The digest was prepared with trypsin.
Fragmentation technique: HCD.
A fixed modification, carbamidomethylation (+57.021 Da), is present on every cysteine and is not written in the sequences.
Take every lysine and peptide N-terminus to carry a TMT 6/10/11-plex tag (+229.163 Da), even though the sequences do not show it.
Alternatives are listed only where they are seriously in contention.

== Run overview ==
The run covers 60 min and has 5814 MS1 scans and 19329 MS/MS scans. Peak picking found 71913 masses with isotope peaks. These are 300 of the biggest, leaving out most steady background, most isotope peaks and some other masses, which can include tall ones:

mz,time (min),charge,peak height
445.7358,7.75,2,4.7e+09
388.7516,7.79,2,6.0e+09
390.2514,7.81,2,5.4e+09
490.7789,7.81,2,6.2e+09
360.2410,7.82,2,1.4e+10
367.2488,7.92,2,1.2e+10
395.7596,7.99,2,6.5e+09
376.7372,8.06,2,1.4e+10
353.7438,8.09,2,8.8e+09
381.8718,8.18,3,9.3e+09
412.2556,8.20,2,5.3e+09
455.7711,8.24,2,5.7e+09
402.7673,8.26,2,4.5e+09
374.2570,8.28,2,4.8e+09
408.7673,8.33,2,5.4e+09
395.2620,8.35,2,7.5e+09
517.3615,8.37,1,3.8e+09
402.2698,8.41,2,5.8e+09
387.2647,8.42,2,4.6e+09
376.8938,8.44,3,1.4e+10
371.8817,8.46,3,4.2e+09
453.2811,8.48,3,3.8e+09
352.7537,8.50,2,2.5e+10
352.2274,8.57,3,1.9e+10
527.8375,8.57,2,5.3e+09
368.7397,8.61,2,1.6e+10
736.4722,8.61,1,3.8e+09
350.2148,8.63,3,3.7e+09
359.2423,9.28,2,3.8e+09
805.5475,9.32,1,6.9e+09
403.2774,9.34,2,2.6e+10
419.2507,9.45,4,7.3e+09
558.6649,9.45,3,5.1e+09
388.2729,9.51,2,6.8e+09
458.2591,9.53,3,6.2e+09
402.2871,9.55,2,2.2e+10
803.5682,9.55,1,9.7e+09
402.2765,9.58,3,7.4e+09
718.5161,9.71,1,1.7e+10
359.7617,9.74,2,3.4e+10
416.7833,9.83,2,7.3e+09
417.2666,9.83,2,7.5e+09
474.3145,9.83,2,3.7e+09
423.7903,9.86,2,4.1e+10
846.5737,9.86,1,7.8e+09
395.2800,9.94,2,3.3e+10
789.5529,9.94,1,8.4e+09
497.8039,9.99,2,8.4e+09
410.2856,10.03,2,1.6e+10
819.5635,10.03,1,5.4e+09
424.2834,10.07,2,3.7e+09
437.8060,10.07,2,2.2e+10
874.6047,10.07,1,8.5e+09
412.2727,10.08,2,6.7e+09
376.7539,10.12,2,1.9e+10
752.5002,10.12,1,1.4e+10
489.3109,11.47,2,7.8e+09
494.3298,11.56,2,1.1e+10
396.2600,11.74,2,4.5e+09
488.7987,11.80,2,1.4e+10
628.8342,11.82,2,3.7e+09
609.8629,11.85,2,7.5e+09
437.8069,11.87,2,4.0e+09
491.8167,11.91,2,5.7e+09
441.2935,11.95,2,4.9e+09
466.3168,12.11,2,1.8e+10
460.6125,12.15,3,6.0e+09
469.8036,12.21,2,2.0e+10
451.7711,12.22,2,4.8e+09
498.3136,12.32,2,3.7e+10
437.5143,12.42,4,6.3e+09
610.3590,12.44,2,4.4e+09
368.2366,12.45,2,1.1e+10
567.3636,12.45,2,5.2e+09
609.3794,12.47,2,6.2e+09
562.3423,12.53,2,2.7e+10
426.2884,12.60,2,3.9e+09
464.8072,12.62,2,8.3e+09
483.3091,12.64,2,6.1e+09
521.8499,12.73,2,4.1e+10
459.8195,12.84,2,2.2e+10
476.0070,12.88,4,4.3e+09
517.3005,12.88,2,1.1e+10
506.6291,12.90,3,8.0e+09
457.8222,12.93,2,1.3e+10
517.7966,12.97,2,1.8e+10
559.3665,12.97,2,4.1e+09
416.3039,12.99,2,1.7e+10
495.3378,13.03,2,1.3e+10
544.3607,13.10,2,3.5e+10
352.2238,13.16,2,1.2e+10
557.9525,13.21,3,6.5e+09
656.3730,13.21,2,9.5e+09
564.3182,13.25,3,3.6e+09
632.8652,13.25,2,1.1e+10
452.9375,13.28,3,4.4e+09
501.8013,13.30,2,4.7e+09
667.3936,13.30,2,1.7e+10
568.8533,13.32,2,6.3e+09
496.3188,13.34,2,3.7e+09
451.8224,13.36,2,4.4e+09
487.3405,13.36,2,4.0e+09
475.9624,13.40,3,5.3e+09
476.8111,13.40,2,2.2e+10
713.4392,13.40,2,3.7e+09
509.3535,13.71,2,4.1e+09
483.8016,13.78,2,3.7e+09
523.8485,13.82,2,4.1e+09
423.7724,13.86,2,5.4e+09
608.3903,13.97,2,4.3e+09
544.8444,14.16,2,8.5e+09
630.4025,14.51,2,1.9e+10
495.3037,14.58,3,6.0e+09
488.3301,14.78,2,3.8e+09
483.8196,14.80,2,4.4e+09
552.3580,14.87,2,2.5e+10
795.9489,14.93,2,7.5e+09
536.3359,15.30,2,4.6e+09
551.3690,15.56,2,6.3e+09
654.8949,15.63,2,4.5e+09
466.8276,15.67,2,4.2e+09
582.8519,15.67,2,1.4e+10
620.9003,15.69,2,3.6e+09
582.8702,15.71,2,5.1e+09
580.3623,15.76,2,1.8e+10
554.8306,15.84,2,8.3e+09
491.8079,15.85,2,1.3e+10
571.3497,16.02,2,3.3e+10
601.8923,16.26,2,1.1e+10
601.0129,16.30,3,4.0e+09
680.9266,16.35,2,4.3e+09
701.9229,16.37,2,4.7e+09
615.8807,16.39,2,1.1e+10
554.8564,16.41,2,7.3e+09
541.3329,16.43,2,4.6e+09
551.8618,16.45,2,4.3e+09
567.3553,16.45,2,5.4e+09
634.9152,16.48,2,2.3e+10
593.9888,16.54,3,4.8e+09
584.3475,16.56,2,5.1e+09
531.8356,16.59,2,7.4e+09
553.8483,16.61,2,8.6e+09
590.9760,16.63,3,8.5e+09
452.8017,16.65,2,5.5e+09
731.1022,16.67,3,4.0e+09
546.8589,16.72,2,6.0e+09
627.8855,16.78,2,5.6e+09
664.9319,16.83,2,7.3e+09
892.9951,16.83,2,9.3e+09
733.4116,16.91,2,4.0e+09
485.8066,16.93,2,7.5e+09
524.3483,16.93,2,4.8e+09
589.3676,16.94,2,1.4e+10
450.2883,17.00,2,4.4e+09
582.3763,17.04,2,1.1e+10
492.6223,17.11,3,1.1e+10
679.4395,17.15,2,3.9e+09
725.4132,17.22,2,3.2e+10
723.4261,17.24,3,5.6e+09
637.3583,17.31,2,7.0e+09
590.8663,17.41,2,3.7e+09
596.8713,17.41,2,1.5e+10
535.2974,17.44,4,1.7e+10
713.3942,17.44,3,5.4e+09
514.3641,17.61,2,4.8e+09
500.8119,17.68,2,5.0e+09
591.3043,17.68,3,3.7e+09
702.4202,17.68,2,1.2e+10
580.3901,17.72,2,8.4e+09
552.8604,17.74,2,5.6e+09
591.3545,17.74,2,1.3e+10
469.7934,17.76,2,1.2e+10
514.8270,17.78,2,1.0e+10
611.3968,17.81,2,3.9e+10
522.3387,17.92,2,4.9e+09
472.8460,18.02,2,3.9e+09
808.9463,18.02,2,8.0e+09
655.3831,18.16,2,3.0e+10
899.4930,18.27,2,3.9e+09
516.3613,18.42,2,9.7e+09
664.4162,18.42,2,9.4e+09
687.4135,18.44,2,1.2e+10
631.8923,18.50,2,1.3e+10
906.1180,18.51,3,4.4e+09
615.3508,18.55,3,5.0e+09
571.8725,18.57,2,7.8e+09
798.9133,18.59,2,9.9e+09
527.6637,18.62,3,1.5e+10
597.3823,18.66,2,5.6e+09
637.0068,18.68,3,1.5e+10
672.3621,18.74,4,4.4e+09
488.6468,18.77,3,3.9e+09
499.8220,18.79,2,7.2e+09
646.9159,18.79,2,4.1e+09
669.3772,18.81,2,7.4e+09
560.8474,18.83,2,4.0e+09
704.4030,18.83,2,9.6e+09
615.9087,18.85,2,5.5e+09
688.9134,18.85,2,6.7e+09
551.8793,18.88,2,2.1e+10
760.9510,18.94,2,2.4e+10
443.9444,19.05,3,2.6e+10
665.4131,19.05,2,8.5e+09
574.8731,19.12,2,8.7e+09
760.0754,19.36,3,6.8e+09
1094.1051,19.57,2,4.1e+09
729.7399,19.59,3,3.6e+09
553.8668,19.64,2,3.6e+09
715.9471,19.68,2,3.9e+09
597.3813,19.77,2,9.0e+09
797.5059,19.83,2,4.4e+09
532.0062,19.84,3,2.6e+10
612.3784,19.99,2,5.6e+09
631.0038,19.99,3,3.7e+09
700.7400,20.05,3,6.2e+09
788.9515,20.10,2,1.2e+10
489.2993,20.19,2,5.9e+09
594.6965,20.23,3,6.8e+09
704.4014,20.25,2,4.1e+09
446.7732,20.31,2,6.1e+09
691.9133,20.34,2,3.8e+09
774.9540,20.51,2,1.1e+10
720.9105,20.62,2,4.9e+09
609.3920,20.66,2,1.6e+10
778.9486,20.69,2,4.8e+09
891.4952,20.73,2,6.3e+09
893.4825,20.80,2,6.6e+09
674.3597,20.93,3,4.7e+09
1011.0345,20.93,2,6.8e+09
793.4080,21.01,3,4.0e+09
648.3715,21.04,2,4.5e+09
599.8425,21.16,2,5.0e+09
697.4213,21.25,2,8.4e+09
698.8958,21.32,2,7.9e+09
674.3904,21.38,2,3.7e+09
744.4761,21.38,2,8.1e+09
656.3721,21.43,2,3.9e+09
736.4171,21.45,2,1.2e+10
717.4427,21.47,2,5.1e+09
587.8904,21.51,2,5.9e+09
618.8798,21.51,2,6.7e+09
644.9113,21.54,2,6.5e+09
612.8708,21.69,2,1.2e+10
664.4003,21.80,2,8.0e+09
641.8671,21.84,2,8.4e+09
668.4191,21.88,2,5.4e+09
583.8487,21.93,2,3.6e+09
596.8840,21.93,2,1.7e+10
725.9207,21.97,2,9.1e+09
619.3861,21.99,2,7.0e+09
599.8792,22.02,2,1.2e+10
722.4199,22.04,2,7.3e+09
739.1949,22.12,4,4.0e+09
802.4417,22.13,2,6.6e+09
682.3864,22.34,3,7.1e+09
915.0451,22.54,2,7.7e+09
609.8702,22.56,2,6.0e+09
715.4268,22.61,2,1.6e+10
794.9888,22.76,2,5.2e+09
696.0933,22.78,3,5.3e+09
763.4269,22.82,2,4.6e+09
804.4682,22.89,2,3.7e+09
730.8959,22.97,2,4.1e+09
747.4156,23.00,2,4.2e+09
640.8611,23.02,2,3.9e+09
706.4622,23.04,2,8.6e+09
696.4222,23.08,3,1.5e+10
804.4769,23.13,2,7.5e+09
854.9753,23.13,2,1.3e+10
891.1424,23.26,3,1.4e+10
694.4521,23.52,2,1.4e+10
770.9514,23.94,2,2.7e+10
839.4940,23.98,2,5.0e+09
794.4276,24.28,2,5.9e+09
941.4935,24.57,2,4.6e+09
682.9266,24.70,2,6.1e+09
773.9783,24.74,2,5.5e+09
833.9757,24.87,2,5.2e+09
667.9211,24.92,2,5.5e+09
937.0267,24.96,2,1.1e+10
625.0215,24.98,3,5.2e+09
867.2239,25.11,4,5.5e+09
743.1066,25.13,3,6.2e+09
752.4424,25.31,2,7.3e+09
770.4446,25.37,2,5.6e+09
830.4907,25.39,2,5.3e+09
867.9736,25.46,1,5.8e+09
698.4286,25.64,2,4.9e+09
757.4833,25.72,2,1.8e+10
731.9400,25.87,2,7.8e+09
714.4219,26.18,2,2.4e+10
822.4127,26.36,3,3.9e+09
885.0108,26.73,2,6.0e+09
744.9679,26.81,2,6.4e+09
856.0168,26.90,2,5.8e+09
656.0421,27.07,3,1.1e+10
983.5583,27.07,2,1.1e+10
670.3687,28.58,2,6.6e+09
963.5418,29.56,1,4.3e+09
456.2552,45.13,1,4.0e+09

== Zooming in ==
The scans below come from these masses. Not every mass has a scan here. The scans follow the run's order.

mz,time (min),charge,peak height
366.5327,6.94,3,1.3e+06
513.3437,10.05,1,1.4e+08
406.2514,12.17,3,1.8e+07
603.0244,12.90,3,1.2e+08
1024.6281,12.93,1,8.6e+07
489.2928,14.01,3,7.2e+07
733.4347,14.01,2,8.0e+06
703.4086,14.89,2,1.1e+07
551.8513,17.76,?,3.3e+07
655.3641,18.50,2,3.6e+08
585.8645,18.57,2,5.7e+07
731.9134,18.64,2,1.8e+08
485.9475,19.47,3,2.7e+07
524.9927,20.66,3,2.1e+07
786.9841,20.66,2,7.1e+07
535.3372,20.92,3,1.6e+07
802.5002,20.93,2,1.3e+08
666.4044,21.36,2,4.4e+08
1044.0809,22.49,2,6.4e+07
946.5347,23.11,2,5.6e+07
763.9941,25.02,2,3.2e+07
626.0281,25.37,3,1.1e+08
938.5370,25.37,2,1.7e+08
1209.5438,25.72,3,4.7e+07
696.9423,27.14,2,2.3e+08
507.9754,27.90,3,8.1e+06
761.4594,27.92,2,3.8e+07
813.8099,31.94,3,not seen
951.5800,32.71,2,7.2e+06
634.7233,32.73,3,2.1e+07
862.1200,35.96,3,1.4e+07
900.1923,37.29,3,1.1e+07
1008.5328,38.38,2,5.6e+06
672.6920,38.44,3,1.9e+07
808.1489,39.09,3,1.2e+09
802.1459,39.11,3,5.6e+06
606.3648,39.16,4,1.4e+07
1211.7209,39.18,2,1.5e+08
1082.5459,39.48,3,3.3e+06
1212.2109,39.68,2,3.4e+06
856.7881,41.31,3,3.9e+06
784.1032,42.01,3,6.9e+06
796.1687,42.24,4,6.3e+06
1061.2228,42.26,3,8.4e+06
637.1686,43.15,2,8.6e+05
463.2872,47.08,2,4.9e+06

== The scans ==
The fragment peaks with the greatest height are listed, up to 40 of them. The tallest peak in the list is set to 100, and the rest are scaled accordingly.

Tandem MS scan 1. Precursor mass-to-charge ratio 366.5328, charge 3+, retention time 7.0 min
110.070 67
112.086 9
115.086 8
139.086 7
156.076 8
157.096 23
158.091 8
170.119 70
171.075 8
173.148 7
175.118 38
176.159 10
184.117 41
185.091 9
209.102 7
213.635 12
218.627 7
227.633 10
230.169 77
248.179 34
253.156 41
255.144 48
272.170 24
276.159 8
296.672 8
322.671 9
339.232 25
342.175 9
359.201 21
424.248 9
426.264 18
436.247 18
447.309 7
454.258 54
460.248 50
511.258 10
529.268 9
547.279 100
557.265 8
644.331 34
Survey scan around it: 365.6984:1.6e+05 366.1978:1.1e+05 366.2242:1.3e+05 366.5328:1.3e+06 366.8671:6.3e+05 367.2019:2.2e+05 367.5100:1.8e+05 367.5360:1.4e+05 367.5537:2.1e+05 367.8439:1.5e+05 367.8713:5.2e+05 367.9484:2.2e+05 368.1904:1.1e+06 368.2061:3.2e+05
Fragment matches: 175.118 is y1 | 272.170 is y2 | 359.201 is y3 | 460.248 is y4 | 547.279 is y5 | 644.331 is y6 | 322.671 is y6++ | 184.117 is b1++ | 454.258 is b2 | 227.633 is b2++ | 276.159 is b3++ | 158.091 is y1-NH3 | 255.144 is y2-NH3 | 342.175 is y3-NH3 | 529.268 is y5-H2O | 436.247 is b2-H2O | 218.627 is b2-H2O++ | 339.232 is a1 | 426.264 is a2 | 157.096 is int. SP-CO | 185.091 is int. SP | 110.070 is Imm-H | 112.086 is Imm-R-NH3 | 230.169 is whole tag
Candidate sequences:
1) HSPSTSPR 0.99

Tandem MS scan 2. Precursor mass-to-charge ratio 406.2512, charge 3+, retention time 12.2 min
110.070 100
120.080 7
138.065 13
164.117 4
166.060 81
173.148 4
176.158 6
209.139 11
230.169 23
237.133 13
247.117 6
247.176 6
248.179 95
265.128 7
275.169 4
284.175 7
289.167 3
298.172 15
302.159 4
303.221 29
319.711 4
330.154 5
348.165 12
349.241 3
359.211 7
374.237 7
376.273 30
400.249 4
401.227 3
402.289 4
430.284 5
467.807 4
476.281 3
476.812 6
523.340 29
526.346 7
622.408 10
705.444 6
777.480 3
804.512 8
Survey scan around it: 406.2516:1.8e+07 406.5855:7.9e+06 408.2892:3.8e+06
Fragment matches: 376.273 is y1 | 523.340 is y2 | 622.408 is y3 | 400.249 is prec-H2O+++ | 120.080 is Imm-F | 230.169 is whole tag
Candidate sequences:
1) GPNPVFK 0.90

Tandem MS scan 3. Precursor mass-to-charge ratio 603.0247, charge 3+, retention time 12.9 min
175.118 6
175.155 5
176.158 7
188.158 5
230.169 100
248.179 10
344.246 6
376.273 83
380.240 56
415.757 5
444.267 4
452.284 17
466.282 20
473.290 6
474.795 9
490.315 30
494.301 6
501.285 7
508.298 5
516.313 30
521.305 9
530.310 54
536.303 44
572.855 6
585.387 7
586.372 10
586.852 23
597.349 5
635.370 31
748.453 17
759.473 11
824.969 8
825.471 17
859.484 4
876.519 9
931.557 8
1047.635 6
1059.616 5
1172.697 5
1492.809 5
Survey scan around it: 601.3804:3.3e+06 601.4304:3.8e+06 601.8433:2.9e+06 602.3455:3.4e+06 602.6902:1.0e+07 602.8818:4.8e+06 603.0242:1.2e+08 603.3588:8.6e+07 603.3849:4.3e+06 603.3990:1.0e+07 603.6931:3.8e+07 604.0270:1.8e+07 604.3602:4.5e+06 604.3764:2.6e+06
Fragment matches: 376.273 is y1 | 536.303 is y2 | 635.370 is y3 | 748.453 is y4 | 876.519 is y5 | 759.473 is b3 | 380.240 is b3++ | 415.757 is b4++ | 931.557 is b5 | 466.282 is b5++ | 1059.616 is b6 | 530.310 is b6++ | 1172.697 is b7 | 586.852 is b7++ | 859.484 is y5-NH3 | 521.305 is b6-H2O++ | 597.349 is prec-NH3+++ | 230.169 is whole tag
Candidate sequences:
1) KGDATQLVCK 0.99

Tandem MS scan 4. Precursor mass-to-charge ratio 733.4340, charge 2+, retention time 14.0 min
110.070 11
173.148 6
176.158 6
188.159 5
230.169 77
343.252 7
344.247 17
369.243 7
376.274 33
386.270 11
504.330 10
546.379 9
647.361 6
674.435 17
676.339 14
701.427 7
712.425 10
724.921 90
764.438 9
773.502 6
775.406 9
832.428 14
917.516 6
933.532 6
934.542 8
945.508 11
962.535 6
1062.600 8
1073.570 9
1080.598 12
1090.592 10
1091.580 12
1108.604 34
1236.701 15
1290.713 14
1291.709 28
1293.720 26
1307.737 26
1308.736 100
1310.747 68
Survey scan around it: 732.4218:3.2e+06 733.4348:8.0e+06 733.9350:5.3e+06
Fragment matches: 376.274 is y1 | 504.330 is y2 | 674.435 is y4 | 773.502 is y5 | 933.532 is y6 | 1080.598 is y7 | 386.270 is b1 | 962.535 is b6 | 1090.592 is b7 | 676.339 is b3-NH3 | 775.406 is b4-NH3 | 832.428 is b5-NH3 | 945.508 is b6-NH3 | 1073.570 is b7-NH3 | 934.542 is a6 | 1062.600 is a7 | 724.921 is prec-NH3++ | 230.169 is whole tag
Candidate sequences:
1) RFCVGLQK 0.99

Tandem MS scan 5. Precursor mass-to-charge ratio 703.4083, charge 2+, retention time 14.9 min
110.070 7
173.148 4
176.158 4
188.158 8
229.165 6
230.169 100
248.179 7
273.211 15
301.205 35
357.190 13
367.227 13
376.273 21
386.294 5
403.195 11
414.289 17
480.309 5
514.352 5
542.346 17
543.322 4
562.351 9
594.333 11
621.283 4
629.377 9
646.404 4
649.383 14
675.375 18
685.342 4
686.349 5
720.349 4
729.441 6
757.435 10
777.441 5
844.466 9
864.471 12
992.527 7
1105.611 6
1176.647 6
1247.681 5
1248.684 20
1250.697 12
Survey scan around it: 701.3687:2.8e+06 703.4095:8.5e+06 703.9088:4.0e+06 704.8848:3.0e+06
Fragment matches: 376.273 is y1 | 562.351 is y2 | 649.383 is y3 | 777.441 is y4 | 864.471 is y5 | 992.527 is y6 | 1105.611 is y7 | 301.205 is b1 | 414.289 is b2 | 542.346 is b3 | 629.377 is b4 | 757.435 is b5 | 844.466 is b6 | 273.211 is a1 | 386.294 is a2 | 514.352 is a3 | 729.441 is a5 | 230.169 is whole tag
Candidate sequences:
1) ALQSQSWK 0.99

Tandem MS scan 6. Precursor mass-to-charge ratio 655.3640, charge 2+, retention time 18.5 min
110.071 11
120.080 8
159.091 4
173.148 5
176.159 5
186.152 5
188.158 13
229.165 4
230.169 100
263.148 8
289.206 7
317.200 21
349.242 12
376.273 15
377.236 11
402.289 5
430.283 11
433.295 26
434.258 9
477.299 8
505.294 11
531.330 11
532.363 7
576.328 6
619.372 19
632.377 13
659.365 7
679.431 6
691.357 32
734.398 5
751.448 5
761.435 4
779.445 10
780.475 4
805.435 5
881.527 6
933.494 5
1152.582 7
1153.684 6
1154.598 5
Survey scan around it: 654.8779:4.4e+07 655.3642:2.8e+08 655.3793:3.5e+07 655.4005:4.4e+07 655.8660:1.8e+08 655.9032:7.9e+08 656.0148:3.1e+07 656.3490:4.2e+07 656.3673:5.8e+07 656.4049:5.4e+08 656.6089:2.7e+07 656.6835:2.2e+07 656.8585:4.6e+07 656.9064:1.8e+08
Fragment matches: 376.273 is y1 | 433.295 is y2 | 619.372 is y3 | 734.398 is y4 | 805.435 is y5 | 933.494 is y7 | 377.236 is b1 | 434.258 is b2 | 505.294 is b3 | 576.328 is b4 | 691.357 is b5 | 349.242 is a1 | 477.299 is a3 | 120.080 is Imm-F | 159.091 is Imm-W | 230.169 is whole tag
Candidate sequences:
1) FGAADWGK 0.99
Probably mixed in: SLTTFVGK [z=2] - 430.283 is b2 | 531.330 is b3 | 532.363 is y3 | 632.377 is b4 | 679.431 is y4 | 779.445 is b5 | 780.475 is y5 | 881.527 is y6

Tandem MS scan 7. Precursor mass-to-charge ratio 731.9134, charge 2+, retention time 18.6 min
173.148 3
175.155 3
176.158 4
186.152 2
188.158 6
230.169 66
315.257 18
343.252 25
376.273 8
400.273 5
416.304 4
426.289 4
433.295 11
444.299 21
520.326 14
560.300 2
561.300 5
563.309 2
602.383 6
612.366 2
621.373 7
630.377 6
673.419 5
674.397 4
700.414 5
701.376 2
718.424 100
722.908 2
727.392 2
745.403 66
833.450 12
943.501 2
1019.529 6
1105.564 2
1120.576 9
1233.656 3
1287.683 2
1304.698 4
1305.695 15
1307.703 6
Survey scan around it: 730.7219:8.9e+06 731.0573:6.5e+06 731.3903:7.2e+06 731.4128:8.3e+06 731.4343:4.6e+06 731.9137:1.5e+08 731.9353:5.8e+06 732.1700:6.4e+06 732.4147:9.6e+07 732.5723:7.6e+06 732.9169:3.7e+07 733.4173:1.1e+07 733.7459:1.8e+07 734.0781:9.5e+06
Fragment matches: 376.273 is y1 | 433.295 is y2 | 520.326 is y3 | 621.373 is y4 | 718.424 is y5 | 833.450 is y6 | 1019.529 is y7 | 1120.576 is y8 | 343.252 is b1 | 444.299 is b2 | 630.377 is b3 | 745.403 is b4 | 943.501 is b6 | 700.414 is y5-H2O | 426.289 is b2-H2O | 612.366 is b3-H2O | 727.392 is b4-H2O | 315.257 is a1 | 416.304 is a2 | 602.383 is a3 | 722.908 is prec-H2O++ | 230.169 is whole tag
Candidate sequences:
1) LTWDPTSGK 0.99

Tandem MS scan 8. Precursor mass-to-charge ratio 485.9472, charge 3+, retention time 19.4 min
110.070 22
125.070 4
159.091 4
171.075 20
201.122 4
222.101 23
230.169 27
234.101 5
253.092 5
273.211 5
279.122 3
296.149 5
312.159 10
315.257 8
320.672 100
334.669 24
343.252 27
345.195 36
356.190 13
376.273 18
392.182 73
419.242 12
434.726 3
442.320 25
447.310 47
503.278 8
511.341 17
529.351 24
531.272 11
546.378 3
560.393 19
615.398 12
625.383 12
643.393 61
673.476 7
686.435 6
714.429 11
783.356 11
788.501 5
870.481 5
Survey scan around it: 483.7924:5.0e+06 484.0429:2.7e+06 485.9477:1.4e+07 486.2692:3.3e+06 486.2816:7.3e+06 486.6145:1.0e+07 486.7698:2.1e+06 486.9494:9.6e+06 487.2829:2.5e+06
Fragment matches: 376.273 is y1 | 447.310 is y2 | 560.393 is y3 | 673.476 is y4 | 788.501 is y5 | 345.195 is b1 | 531.272 is b2 | 334.669 is b3++ | 783.356 is b4 | 392.182 is b4++ | 503.278 is a2 | 110.070 is Imm-H | 159.091 is Imm-W | 230.169 is whole tag
Candidate sequences:
1) DWHDLIAK 0.99

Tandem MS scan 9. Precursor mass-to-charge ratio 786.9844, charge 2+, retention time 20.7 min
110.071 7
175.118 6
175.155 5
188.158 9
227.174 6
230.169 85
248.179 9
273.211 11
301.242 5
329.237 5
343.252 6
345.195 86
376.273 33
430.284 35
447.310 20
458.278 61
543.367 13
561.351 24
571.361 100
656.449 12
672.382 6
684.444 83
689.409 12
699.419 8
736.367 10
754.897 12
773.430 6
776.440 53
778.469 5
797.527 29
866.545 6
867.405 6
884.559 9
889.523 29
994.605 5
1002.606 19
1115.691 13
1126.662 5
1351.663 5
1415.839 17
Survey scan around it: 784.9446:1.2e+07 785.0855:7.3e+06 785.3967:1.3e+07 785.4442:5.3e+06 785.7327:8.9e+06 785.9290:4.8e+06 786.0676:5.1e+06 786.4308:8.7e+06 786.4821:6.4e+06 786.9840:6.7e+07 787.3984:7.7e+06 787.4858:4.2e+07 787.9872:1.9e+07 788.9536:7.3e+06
Fragment matches: 376.273 is y1 | 447.310 is y2 | 561.351 is y3 | 689.409 is y4 | 776.440 is y5 | 889.523 is y6 | 1002.606 is y7 | 1115.691 is y8 | 345.195 is b1 | 458.278 is b2 | 571.361 is b3 | 684.444 is b4 | 797.527 is b5 | 884.559 is b6 | 1126.662 is b8 | 672.382 is y4-NH3 | 866.545 is b6-H2O | 994.605 is b7-H2O | 430.284 is a2 | 543.367 is a3 | 656.449 is a4 | 778.469 is prec-NH3++ | 227.174 is int. IL | 230.169 is whole tag
Candidate sequences:
1) DILLISQNAK 0.99

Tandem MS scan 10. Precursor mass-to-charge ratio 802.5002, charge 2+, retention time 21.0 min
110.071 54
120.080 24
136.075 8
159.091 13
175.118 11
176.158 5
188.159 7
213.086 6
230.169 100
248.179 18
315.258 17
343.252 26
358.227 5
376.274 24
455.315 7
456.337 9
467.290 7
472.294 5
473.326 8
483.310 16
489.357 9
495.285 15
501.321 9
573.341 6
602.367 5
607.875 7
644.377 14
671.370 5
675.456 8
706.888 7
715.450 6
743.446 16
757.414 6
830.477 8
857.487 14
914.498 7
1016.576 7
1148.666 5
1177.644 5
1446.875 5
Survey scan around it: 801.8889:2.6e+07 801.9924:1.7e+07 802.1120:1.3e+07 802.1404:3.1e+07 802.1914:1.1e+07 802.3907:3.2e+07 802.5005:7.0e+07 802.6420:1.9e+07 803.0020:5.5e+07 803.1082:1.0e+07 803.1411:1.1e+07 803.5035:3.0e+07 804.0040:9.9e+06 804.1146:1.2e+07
Fragment matches: 376.274 is y1 | 489.357 is y2 | 675.456 is y4 | 1148.666 is y9 | 343.252 is b1 | 456.337 is b2 | 743.446 is b5 | 830.477 is b6 | 1016.576 is b8 | 315.258 is a1 | 715.450 is a5 | 230.169 is whole tag
Candidate sequences:
1) ILTGESVSVIK 0.99

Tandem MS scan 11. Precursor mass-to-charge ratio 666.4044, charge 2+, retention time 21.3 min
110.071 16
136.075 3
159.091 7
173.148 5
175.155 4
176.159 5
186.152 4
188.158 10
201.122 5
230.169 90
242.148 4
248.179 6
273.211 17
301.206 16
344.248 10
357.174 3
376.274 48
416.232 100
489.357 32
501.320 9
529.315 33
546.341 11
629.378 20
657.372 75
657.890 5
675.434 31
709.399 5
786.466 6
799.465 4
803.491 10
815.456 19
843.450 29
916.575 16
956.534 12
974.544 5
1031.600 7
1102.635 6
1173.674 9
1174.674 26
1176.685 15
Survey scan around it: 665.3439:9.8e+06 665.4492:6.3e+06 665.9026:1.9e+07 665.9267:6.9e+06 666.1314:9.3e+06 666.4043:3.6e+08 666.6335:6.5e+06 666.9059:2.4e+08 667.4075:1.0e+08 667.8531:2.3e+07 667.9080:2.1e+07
Fragment matches: 376.274 is y1 | 489.357 is y2 | 675.434 is y3 | 803.491 is y4 | 916.575 is y5 | 1031.600 is y6 | 301.206 is b1 | 416.232 is b2 | 529.315 is b3 | 657.372 is b4 | 843.450 is b5 | 956.534 is b6 | 786.466 is y4-NH3 | 273.211 is a1 | 501.320 is a3 | 629.378 is a4 | 815.456 is a5 | 657.890 is prec-NH3++ | 242.148 is int. LQ | 357.174 is int. DLQ | 159.091 is Imm-W | 230.169 is whole tag
Candidate sequences:
1) ADLQWLK 0.99

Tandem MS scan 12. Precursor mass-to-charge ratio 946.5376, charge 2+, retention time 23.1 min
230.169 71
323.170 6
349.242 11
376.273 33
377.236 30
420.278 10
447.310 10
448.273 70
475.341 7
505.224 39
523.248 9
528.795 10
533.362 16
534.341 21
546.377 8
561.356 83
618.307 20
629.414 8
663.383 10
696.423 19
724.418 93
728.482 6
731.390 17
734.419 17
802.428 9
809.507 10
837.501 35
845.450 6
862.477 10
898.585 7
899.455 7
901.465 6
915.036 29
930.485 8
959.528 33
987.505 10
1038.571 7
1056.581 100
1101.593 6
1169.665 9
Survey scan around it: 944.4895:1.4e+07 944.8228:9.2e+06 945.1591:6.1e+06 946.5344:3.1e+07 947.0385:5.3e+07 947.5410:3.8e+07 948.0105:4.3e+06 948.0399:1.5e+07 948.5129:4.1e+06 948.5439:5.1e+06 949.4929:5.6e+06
Fragment matches: 376.273 is y1 | 475.341 is y2 | 546.377 is y3 | 505.224 is b2 | 618.307 is b3 | 731.390 is b4 | 802.428 is b5 | 930.485 is b6 | 987.505 is b7 | 629.414 is y4-CH4SO | 728.482 is y5-CH4SO | 898.585 is y7-CH4SO | 230.169 is whole tag
Candidate sequences:
1) CDIIAQGIVM[+15.9949]AVK 0.99

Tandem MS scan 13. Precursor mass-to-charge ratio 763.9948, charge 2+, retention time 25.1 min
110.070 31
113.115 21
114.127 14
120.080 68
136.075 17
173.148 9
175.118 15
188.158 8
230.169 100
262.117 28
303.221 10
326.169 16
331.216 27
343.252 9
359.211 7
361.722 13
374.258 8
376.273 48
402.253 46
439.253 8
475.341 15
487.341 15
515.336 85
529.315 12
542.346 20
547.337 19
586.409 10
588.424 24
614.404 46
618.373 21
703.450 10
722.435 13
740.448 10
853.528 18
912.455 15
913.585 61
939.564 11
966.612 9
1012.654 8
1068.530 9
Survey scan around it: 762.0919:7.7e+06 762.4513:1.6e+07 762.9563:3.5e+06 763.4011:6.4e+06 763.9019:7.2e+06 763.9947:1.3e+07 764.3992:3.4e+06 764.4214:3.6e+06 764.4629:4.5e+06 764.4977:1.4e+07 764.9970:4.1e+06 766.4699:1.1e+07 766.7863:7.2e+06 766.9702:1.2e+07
Fragment matches: 376.273 is y1 | 588.424 is y3 | 703.450 is y4 | 913.585 is y6 | 614.404 is b4 | 939.564 is b7 | 586.409 is a4 | 326.169 is int. PLD | 230.169 is whole tag
Candidate sequences:
1) ALISPLDVIK 0.85
2) anything else 0.15

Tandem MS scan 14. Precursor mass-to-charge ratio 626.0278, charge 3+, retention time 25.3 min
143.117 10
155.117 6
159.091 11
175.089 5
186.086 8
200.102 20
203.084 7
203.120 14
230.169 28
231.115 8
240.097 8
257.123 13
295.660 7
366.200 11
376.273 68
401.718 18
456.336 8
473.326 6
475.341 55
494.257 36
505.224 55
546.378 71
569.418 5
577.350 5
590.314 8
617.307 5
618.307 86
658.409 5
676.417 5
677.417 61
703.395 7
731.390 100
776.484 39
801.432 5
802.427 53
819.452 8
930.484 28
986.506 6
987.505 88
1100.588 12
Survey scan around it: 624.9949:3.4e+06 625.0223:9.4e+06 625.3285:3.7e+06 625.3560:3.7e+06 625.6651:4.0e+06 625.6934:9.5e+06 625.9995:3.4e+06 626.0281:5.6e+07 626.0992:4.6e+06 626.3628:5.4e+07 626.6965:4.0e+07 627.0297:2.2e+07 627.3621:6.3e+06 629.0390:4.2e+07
Relative to scan 12, the neutral mass is about 16.00 Da lighter. The peaks in common include that scan's b3, b4, b5, b6, b7, y1, y2 and y3.
Fragment matches: 376.273 is y1 | 475.341 is y2 | 546.378 is y3 | 677.417 is y4 | 776.484 is y5 | 505.224 is b2 | 618.307 is b3 | 731.390 is b4 | 802.427 is b5 | 930.484 is b6 | 987.505 is b7 | 1100.588 is b8 | 590.314 is a3 | 703.395 is a4 | 175.089 is int. MA-CO | 186.086 is int. QG | 200.102 is int. AQ | 203.084 is int. MA | 203.120 is int. VM-CO | 231.115 is int. VM | 257.123 is int. AQG | 230.169 is whole tag
Candidate sequences:
1) CDIIAQGIVMAVK 0.99

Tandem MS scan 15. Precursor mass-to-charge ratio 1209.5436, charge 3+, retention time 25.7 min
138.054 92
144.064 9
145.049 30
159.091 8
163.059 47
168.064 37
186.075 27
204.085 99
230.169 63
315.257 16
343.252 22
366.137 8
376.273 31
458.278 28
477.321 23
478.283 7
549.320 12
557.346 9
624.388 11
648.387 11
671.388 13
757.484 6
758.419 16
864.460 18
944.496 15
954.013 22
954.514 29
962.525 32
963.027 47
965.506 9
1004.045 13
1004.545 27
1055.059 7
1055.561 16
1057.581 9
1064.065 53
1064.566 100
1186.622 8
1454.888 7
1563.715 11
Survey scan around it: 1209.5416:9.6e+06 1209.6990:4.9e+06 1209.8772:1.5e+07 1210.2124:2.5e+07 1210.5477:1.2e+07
Fragment matches: 376.273 is y1 | 477.321 is y2 | 624.388 is y3 | 343.252 is b1 | 458.278 is b2 | 557.346 is b3 | 671.388 is b4 | 758.419 is b5 | 944.496 is b6 | 1057.581 is b7 | 1186.622 is b8 | 315.257 is a1 | 138.054 is HexNAc fragment oxonium | 144.064 is HexNAc fragment oxonium | 168.064 is HexNAc-2H2O oxonium | 186.075 is HexNAc-H2O oxonium | 204.085 is HexNAc oxonium | 366.137 is HexHexNAc oxonium | 962.525 is Y0++ | 1064.065 is Y1++ | 159.091 is Imm-W | 230.169 is whole tag | 963.027 is Y0++ iso1 | 1064.566 is Y1++ iso1
Candidate sequences:
1) IDVNSWIEN[+1702.5813]FTK 0.90

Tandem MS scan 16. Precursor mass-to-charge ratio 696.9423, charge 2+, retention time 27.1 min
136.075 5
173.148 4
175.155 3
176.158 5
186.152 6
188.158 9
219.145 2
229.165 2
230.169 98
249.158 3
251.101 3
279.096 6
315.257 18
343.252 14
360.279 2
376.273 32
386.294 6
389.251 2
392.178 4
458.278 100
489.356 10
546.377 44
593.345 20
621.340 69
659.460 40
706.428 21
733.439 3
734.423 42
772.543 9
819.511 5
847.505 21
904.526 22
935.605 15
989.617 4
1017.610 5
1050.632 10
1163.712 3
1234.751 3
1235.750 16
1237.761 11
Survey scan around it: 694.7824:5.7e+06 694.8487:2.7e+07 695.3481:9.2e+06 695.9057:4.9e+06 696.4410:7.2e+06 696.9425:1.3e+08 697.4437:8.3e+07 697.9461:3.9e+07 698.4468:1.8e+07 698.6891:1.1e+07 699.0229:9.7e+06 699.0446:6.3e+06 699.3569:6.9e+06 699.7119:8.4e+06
Fragment matches: 376.273 is y1 | 489.356 is y2 | 546.377 is y3 | 659.460 is y4 | 772.543 is y5 | 935.605 is y6 | 1050.632 is y7 | 343.252 is b1 | 458.278 is b2 | 621.340 is b3 | 734.423 is b4 | 847.505 is b5 | 904.526 is b6 | 1017.610 is b7 | 315.257 is a1 | 593.345 is a3 | 706.428 is a4 | 819.511 is a5 | 989.617 is a7 | 251.101 is int. DY-CO | 279.096 is int. DY | 392.178 is int. DYI | 136.075 is Imm-Y | 230.169 is whole tag
Candidate sequences:
1) LDYILGLK 0.99

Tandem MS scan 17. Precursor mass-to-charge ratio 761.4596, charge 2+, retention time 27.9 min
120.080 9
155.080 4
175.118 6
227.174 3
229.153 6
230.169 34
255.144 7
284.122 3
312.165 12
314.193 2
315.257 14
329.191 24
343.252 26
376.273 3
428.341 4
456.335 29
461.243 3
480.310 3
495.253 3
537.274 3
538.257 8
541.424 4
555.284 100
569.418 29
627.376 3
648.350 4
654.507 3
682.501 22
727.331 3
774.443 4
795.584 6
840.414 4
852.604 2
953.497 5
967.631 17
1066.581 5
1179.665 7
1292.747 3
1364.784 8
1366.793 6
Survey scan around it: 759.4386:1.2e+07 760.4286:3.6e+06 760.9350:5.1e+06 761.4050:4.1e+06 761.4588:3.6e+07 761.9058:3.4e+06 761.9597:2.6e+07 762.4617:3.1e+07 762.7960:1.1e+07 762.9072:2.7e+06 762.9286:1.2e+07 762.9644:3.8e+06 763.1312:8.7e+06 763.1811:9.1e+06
Fragment matches: 175.118 is y1 | 329.191 is y3 | 555.284 is y5 | 727.331 is y7 | 840.414 is y8 | 953.497 is y9 | 1066.581 is y10 | 1179.665 is y11 | 343.252 is b1 | 456.335 is b2 | 569.418 is b3 | 682.501 is b4 | 795.584 is b5 | 852.604 is b6 | 967.631 is b7 | 255.144 is y2-NH3 | 312.165 is y3-NH3 | 537.274 is y5-H2O | 538.257 is y5-NH3 | 315.257 is a1 | 428.341 is a2 | 541.424 is a3 | 654.507 is a4 | 155.080 is int. GP | 227.174 is int. LL | 284.122 is int. PEG | 230.169 is whole tag
Candidate sequences:
1) LLLLIGDPEGPR 0.99

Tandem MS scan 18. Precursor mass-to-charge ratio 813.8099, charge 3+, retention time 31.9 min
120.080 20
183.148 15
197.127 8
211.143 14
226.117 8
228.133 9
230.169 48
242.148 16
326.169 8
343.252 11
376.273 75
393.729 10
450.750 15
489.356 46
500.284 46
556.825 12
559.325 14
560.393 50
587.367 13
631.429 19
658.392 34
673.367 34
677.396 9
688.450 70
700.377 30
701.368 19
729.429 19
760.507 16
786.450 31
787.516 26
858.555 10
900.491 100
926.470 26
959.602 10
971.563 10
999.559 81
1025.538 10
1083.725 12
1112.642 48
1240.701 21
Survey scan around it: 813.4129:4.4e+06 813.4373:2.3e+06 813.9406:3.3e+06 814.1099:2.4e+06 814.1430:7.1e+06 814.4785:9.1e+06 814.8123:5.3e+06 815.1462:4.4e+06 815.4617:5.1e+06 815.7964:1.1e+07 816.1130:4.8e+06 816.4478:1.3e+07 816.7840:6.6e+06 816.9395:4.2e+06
Fragment matches: 376.273 is y1 | 489.356 is y2 | 560.393 is y3 | 760.507 is y5 | 1083.725 is y8 | 343.252 is b1 | 700.377 is b4 | 926.470 is b6 | 1025.538 is b7 | 326.169 is int. PQ[+0.9840]V | 230.169 is whole tag
Candidate sequences:
1) INQDPQ[+0.9840]VM[+15.9949]LAPLISIALK 0.50
2) IN[+0.9840]QDPQVM[+15.9949]LAPLISIALK 0.30
3) INQ[+0.9840]DPQVM[+15.9949]LAPLISIALK 0.15

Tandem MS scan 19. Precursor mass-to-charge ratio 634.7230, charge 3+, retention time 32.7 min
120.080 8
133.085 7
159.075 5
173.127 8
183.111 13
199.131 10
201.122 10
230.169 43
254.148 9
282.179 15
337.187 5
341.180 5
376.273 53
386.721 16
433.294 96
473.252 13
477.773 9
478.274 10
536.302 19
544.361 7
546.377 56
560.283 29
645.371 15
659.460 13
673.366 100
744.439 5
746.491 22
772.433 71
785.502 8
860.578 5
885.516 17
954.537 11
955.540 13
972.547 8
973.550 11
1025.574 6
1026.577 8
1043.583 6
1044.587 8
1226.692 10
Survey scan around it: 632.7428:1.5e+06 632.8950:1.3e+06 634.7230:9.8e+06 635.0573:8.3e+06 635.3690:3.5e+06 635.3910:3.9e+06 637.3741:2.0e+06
Fragment matches: 376.273 is y1 | 433.294 is y2 | 546.377 is y3 | 659.460 is y4 | 746.491 is y5 | 473.252 is b3 | 560.283 is b4 | 673.366 is b5 | 772.433 is b6 | 885.516 is b7 | 972.547 is b8 | 1043.583 is b9 | 954.537 is b8-H2O | 1025.574 is b9-H2O | 645.371 is a5 | 744.439 is a6 | 159.075 is int. SA | 173.127 is int. SI-CO | 183.111 is int. SI-H2O | 201.122 is int. SI | 230.169 is whole tag | 955.540 is b8-H2O iso1
Candidate sequences:
1) AGDSIVLSAISILGK 0.99

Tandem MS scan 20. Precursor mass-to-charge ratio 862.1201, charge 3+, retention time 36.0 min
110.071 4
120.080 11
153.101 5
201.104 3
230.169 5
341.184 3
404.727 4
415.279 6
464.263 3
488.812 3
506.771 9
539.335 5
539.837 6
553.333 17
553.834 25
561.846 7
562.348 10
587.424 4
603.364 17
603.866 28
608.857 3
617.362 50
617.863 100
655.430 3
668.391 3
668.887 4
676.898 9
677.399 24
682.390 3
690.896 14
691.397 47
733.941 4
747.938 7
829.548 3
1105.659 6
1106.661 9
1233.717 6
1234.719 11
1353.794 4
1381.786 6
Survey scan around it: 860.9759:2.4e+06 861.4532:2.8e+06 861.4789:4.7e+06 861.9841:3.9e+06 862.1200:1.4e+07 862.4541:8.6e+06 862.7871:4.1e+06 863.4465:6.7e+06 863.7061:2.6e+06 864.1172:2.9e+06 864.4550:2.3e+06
Fragment matches: 404.727 is b5++ | 506.771 is b7++ | 110.071 is Imm-H | 120.080 is Imm-F | 230.169 is whole tag
Candidate sequences:
1) VIHDNFGIVEGLM[+15.9949]TTVHAITAT 0.60
2) anything else 0.40

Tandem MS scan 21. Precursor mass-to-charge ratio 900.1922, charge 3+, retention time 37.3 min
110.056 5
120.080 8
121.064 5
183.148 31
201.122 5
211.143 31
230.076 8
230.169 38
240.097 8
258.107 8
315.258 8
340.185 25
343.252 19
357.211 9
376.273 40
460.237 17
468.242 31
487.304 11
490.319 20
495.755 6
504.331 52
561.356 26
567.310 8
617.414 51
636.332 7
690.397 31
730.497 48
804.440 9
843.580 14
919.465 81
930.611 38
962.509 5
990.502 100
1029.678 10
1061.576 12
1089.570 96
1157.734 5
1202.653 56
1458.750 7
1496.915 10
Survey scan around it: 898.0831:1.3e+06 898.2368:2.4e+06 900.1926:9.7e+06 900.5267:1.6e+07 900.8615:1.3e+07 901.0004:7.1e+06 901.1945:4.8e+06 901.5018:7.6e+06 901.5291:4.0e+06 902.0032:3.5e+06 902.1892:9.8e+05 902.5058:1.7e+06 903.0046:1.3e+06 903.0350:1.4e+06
Fragment matches: 376.273 is y1 | 504.331 is y2 | 617.414 is y3 | 730.497 is y4 | 843.580 is y5 | 930.611 is y6 | 1029.678 is y7 | 1157.734 is y8 | 1496.915 is y11 | 343.252 is b1 | 490.319 is b2 | 561.356 is b3 | 690.397 is b4 | 804.440 is b5 | 919.465 is b6 | 990.502 is b7 | 1089.570 is b8 | 1202.653 is b9 | 487.304 is y2-NH3 | 315.258 is a1 | 962.509 is a7 | 1061.576 is a8 | 183.148 is int. IP-CO | 201.122 is int. SI | 211.143 is int. IP | 230.076 is int. ND | 240.097 is int. EQ-H2O | 258.107 is int. EQ | 340.185 is int. PLE | 468.242 is int. PLEQ | 567.310 is int. PLEQV | 120.080 is Imm-F | 230.169 is whole tag
Candidate sequences:
1) IFAENDAVIPLEQVSILIQK 0.99

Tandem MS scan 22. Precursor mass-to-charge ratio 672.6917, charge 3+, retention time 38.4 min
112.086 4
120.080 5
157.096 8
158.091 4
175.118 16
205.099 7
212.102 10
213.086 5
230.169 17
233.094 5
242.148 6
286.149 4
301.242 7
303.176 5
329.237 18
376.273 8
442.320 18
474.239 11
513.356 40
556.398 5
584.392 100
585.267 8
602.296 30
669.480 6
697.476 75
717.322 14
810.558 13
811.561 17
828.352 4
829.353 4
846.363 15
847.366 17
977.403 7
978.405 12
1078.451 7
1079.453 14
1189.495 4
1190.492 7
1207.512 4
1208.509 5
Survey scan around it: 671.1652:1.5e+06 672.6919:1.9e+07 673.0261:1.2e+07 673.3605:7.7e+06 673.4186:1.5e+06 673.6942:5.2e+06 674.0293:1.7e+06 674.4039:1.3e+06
Fragment matches: 175.118 is y1 | 303.176 is y2 | 474.239 is y4 | 602.296 is y5 | 717.322 is y6 | 846.363 is y7 | 977.403 is y8 | 1078.451 is y9 | 329.237 is b1 | 442.320 is b2 | 513.356 is b3 | 584.392 is b4 | 697.476 is b5 | 810.558 is b6 | 158.091 is y1-NH3 | 286.149 is y2-NH3 | 585.267 is y5-NH3 | 828.352 is y7-H2O | 301.242 is a1 | 556.398 is a4 | 669.480 is a5 | 205.099 is int. TM-CO | 233.094 is int. TM | 242.148 is int. LQ | 112.086 is Imm-R-NH3 | 230.169 is whole tag | 829.353 is y7-H2O iso1
Candidate sequences:
1) VIAALLQTMEDQGNQR 0.99

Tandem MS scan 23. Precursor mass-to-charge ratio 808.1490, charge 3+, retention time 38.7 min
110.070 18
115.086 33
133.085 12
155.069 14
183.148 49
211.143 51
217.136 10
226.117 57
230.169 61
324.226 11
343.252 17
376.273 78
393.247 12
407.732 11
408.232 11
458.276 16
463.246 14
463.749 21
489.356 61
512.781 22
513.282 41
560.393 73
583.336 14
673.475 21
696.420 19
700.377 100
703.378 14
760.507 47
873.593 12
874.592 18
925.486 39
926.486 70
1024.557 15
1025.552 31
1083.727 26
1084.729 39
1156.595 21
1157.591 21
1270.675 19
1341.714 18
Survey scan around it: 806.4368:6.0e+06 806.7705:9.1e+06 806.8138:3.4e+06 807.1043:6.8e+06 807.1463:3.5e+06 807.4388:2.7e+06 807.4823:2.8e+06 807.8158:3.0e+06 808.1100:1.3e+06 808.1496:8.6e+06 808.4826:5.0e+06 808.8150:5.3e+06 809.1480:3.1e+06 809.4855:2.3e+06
Fragment matches: 376.273 is y1 | 489.356 is y2 | 560.393 is y3 | 673.475 is y4 | 760.507 is y5 | 873.593 is y6 | 1083.727 is y8 | 343.252 is b1 | 700.377 is b4 | 925.486 is b6 | 1024.557 is b7 | 324.226 is int. PLI | 230.169 is whole tag
Candidate sequences:
1) INQDPQVMLAPLISIALK 0.99

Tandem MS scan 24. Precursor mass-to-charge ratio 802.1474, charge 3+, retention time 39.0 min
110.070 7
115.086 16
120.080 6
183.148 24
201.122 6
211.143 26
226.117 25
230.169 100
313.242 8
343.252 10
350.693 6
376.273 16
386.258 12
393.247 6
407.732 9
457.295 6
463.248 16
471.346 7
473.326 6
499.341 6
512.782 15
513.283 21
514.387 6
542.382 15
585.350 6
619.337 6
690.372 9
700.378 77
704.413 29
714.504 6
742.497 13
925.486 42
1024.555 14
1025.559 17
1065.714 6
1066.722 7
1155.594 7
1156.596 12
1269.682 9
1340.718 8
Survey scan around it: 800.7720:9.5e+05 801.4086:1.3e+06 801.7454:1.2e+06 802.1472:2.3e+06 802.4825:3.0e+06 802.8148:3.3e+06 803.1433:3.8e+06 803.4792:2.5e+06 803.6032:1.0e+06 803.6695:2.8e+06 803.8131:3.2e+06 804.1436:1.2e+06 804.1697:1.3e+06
Fragment matches: none
Candidate sequences: no confident match

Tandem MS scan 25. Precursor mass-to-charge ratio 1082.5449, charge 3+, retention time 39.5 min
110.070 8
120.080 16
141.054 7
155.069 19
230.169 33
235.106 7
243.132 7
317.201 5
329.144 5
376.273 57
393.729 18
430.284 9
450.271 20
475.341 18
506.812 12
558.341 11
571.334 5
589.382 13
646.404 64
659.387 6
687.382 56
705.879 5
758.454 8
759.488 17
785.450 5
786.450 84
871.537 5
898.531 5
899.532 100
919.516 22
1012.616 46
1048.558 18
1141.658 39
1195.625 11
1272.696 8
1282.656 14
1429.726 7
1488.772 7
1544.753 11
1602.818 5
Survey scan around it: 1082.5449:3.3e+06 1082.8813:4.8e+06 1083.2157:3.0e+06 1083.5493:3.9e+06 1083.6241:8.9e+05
Fragment matches: 376.273 is y1 | 475.341 is y2 | 589.382 is y3 | 646.404 is y4 | 759.488 is y5 | 919.516 is y6 | 1048.558 is y7 | 1195.625 is y8 | 1282.656 is y9 | 1429.726 is y10 | 1544.753 is y11 | 317.201 is b1 | 430.284 is b2 | 558.341 is b3 | 687.382 is b4 | 786.450 is b5 | 899.532 is b6 | 1012.616 is b7 | 1141.658 is b8 | 1272.696 is b9 | 1488.772 is b11 | 1602.818 is b13 | 659.387 is a4 | 758.454 is a5 | 871.537 is a6 | 235.106 is int. FS | 243.132 is int. IE | 329.144 is int. DGGV | 120.080 is Imm-F | 230.169 is whole tag
Candidate sequences:
1) SIQEVLIEMTDGGVDFSFECIGNVK 0.99

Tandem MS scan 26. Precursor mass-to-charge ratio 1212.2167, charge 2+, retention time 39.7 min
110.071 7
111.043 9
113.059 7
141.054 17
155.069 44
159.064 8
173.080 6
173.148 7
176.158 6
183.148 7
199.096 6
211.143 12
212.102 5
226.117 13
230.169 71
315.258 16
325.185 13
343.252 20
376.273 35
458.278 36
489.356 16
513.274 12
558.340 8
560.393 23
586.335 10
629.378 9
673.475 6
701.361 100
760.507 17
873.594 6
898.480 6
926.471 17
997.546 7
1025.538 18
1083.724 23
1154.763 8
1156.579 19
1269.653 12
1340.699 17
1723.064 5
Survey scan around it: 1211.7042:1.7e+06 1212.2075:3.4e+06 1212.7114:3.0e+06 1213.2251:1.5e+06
Relative to scan 23, the neutral mass is about 0.99 Da heavier. Shared peaks include that scan's b1, y1, y2, y3, y4, y5, y6 and y8. Moved by the same mass: scan 23's b4 to 701.361, b6 to 926.471, b7 to 1025.538.
Fragment matches: 376.273 is y1 | 489.356 is y2 | 560.393 is y3 | 673.475 is y4 | 760.507 is y5 | 873.594 is y6 | 1083.724 is y8 | 1154.763 is y9 | 1723.064 is y14 | 343.252 is b1 | 458.278 is b2 | 586.335 is b3 | 701.361 is b4 | 926.471 is b6 | 1025.538 is b7 | 1156.579 is b8 | 1269.653 is b9 | 1340.699 is b10 | 315.258 is a1 | 558.340 is a3 | 898.480 is a6 | 997.546 is a7 | 183.148 is int. PL-CO | 211.143 is int. PL | 226.117 is int. PQ | 325.185 is int. PQV | 230.169 is whole tag
Candidate sequences:
1) IN[+0.9840]QDPQVMLAPLISIALK 0.98

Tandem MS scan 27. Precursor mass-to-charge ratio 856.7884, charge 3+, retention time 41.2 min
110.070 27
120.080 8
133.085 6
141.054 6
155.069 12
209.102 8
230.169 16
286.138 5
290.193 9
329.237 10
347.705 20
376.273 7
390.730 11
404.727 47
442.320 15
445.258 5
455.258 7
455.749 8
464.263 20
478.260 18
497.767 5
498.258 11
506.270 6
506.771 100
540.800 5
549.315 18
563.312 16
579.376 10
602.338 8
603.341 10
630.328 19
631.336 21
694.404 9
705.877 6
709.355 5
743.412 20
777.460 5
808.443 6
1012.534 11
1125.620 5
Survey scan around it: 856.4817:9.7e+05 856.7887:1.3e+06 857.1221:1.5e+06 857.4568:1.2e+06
Fragment matches: 329.237 is b1 | 442.320 is b2 | 579.376 is b3 | 290.193 is b3++ | 694.404 is b4 | 347.705 is b4++ | 808.443 is b5 | 404.727 is b5++ | 478.260 is b6++ | 1012.534 is b7 | 506.771 is b7++ | 1125.620 is b8 | 563.312 is b8++ | 705.877 is b11++ | 497.767 is b7-H2O++ | 498.258 is b7-NH3++ | 209.102 is int. HA | 286.138 is int. VEG | 110.070 is Imm-H | 120.080 is Imm-F | 230.169 is whole tag
Candidate sequences:
1) VIHDNFGIVEGLMTTVHAITAT 0.90

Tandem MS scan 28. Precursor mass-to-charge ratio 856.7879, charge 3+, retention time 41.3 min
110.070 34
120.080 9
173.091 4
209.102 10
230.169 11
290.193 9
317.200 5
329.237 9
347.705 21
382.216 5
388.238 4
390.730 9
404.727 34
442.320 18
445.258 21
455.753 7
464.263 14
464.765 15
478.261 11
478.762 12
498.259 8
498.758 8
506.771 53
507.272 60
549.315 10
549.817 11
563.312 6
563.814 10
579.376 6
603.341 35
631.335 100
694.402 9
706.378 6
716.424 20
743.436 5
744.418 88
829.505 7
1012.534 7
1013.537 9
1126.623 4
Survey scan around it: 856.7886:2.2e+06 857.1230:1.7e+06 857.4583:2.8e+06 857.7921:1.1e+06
Same precursor as scan 27 and at about the same time. The peaks in common include scan 27's b3++, b4, b4++, b5++, b6++, b7, b7++ and b8++.
Fragment matches: 329.237 is b1 | 442.320 is b2 | 579.376 is b3 | 290.193 is b3++ | 694.402 is b4 | 347.705 is b4++ | 404.727 is b5++ | 478.261 is b6++ | 1012.534 is b7 | 506.771 is b7++ | 563.312 is b8++ | 173.091 is y2-H2O | 498.259 is b7-NH3++ | 110.070 is Imm-H | 120.080 is Imm-F | 230.169 is whole tag | 478.762 is b6++ iso1 | 498.758 is b7-NH3++ iso1 | 507.272 is b7++ iso1
Candidate sequences:
1) VIHDNFGIVEGLMTTVHAITAT 0.90

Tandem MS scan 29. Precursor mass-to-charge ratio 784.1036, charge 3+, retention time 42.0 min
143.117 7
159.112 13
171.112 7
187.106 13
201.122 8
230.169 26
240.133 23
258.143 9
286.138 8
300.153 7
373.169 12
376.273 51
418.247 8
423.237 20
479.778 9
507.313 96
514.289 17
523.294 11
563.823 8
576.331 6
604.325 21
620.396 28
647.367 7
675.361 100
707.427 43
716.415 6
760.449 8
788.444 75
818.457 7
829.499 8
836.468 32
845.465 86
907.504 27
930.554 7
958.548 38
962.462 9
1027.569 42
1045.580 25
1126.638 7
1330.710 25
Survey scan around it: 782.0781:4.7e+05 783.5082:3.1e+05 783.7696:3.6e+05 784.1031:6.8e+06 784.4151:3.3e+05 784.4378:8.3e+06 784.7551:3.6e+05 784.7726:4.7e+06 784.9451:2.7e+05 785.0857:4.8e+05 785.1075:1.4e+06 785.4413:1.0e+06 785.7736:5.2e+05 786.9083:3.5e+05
Fragment matches: 376.273 is y1 | 507.313 is y2 | 620.396 is y3 | 707.427 is y4 | 836.468 is y5 | 907.504 is y6 | 418.247 is b2 | 604.325 is b3 | 675.361 is b4 | 788.444 is b5 | 845.465 is b6 | 958.548 is b7 | 1045.580 is b8 | 1330.710 is b11 | 818.457 is y5-H2O | 1027.569 is b8-H2O | 1126.638 is b9-H2O | 576.331 is a3 | 647.367 is a4 | 760.449 is a5 | 930.554 is a7 | 143.117 is int. IG-CO | 159.112 is int. SV-CO | 171.112 is int. IG | 187.106 is int. SV | 201.122 is int. LS | 240.133 is int. GLS-H2O | 258.143 is int. GLS | 286.138 is int. VAD | 300.153 is int. ADL | 373.169 is int. SVAD | 230.169 is whole tag
Candidate sequences:
1) TSWAIGLSVADLAESIMK 0.99

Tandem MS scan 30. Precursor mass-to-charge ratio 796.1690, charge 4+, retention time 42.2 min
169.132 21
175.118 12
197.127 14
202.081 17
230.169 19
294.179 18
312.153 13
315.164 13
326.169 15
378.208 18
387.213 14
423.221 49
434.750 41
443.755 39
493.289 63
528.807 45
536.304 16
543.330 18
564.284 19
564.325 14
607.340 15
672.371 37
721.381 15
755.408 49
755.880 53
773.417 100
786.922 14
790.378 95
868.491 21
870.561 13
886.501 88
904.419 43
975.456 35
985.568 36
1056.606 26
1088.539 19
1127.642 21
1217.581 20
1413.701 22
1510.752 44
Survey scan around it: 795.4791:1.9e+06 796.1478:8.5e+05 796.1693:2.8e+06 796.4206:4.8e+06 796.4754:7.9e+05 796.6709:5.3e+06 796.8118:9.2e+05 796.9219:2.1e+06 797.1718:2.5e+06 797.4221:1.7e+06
Fragment matches: 175.118 is y1 | 564.284 is y4 | 790.378 is y6 | 904.419 is y7 | 975.456 is y8 | 1088.539 is y9 | 1217.581 is y10 | 1413.701 is y12 | 1510.752 is y13 | 755.880 is y13++ | 543.330 is b3 | 672.371 is b4 | 773.417 is b5 | 886.501 is b6 | 985.568 is b7 | 1056.606 is b8 | 1127.642 is b9 | 755.408 is b5-H2O | 868.491 is b6-H2O | 169.132 is int. VP-CO | 197.127 is int. VP | 202.081 is int. SN | 294.179 is int. VPP | 315.164 is int. SNL | 326.169 is int. PVE | 423.221 is int. PPVE | 536.304 is int. PPVEL | 607.340 is int. PPVELA | 230.169 is whole tag
Candidate sequences:
1) EAIETIVAAMSNLVPPVELANPENQFR 0.99

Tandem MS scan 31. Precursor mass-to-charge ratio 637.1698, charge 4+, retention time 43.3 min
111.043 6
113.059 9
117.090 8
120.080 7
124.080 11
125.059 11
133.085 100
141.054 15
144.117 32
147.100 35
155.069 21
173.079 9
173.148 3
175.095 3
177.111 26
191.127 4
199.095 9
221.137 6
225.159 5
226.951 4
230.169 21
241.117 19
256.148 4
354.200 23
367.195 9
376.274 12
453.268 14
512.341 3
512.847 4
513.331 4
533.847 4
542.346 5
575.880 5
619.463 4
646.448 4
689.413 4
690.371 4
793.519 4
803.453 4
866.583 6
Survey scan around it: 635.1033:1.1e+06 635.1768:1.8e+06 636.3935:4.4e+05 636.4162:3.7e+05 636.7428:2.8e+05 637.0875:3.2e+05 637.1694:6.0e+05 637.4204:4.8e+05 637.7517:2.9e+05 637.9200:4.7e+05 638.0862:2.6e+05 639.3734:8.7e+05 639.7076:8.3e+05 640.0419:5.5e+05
Fragment matches: none
Candidate sequences: none found

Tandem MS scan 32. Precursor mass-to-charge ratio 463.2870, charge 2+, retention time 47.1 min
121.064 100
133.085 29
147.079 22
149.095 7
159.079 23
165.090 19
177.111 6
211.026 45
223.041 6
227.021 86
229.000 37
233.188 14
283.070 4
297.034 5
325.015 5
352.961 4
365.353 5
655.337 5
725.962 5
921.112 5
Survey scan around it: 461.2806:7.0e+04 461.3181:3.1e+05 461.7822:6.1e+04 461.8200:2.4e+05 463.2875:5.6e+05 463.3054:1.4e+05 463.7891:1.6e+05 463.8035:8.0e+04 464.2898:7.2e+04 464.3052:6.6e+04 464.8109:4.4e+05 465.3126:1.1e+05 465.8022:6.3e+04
Fragment matches: none
Candidate sequences: not identified

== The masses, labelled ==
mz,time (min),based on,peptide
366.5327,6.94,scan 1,HSPSTSPR
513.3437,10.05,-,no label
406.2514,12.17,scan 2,GPNPVFK
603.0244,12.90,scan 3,KGDATQLVCK
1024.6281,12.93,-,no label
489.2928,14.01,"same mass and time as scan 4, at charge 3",RFCVGLQK
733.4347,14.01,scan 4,RFCVGLQK
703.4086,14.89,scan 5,ALQSQSWK
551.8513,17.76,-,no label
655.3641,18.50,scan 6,FGAADWGK
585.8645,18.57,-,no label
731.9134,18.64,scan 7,LTWDPTSGK
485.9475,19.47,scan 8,DWHDLIAK
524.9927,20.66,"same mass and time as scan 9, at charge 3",DILLISQNAK
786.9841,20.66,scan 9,DILLISQNAK
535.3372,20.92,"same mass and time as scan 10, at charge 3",ILTGESVSVIK
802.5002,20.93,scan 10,ILTGESVSVIK
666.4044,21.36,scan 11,ADLQWLK
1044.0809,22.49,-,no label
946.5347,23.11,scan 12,CDIIAQGIVM[+15.9949]AVK
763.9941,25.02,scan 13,ALISPLDVIK
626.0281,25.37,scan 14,CDIIAQGIVMAVK
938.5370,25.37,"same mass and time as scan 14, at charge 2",CDIIAQGIVMAVK
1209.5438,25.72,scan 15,IDVNSWIEN[+1702.5813]FTK
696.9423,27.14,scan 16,LDYILGLK
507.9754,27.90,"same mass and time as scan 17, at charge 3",LLLLIGDPEGPR
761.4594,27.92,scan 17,LLLLIGDPEGPR
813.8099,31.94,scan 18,INQDPQ[+0.9840]VM[+15.9949]LAPLISIALK (site uncertain)
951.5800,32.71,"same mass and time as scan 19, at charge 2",AGDSIVLSAISILGK
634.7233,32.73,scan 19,AGDSIVLSAISILGK
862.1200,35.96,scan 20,VIHDNFGIVEGLM[+15.9949]TTVHAITAT (uncertain)
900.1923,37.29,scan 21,IFAENDAVIPLEQVSILIQK
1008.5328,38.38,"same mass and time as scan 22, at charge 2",VIAALLQTMEDQGNQR
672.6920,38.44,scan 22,VIAALLQTMEDQGNQR
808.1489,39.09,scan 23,INQDPQVMLAPLISIALK
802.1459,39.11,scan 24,no label
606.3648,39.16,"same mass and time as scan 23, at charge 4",INQDPQVMLAPLISIALK
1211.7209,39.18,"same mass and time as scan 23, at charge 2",INQDPQVMLAPLISIALK
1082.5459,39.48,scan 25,SIQEVLIEMTDGGVDFSFECIGNVK
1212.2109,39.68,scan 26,IN[+0.9840]QDPQVMLAPLISIALK
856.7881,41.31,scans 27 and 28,VIHDNFGIVEGLMTTVHAITAT
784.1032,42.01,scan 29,TSWAIGLSVADLAESIMK
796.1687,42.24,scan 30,EAIETIVAAMSNLVPPVELANPENQFR
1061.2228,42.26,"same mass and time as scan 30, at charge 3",EAIETIVAAMSNLVPPVELANPENQFR
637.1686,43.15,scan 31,no label
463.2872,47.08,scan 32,no label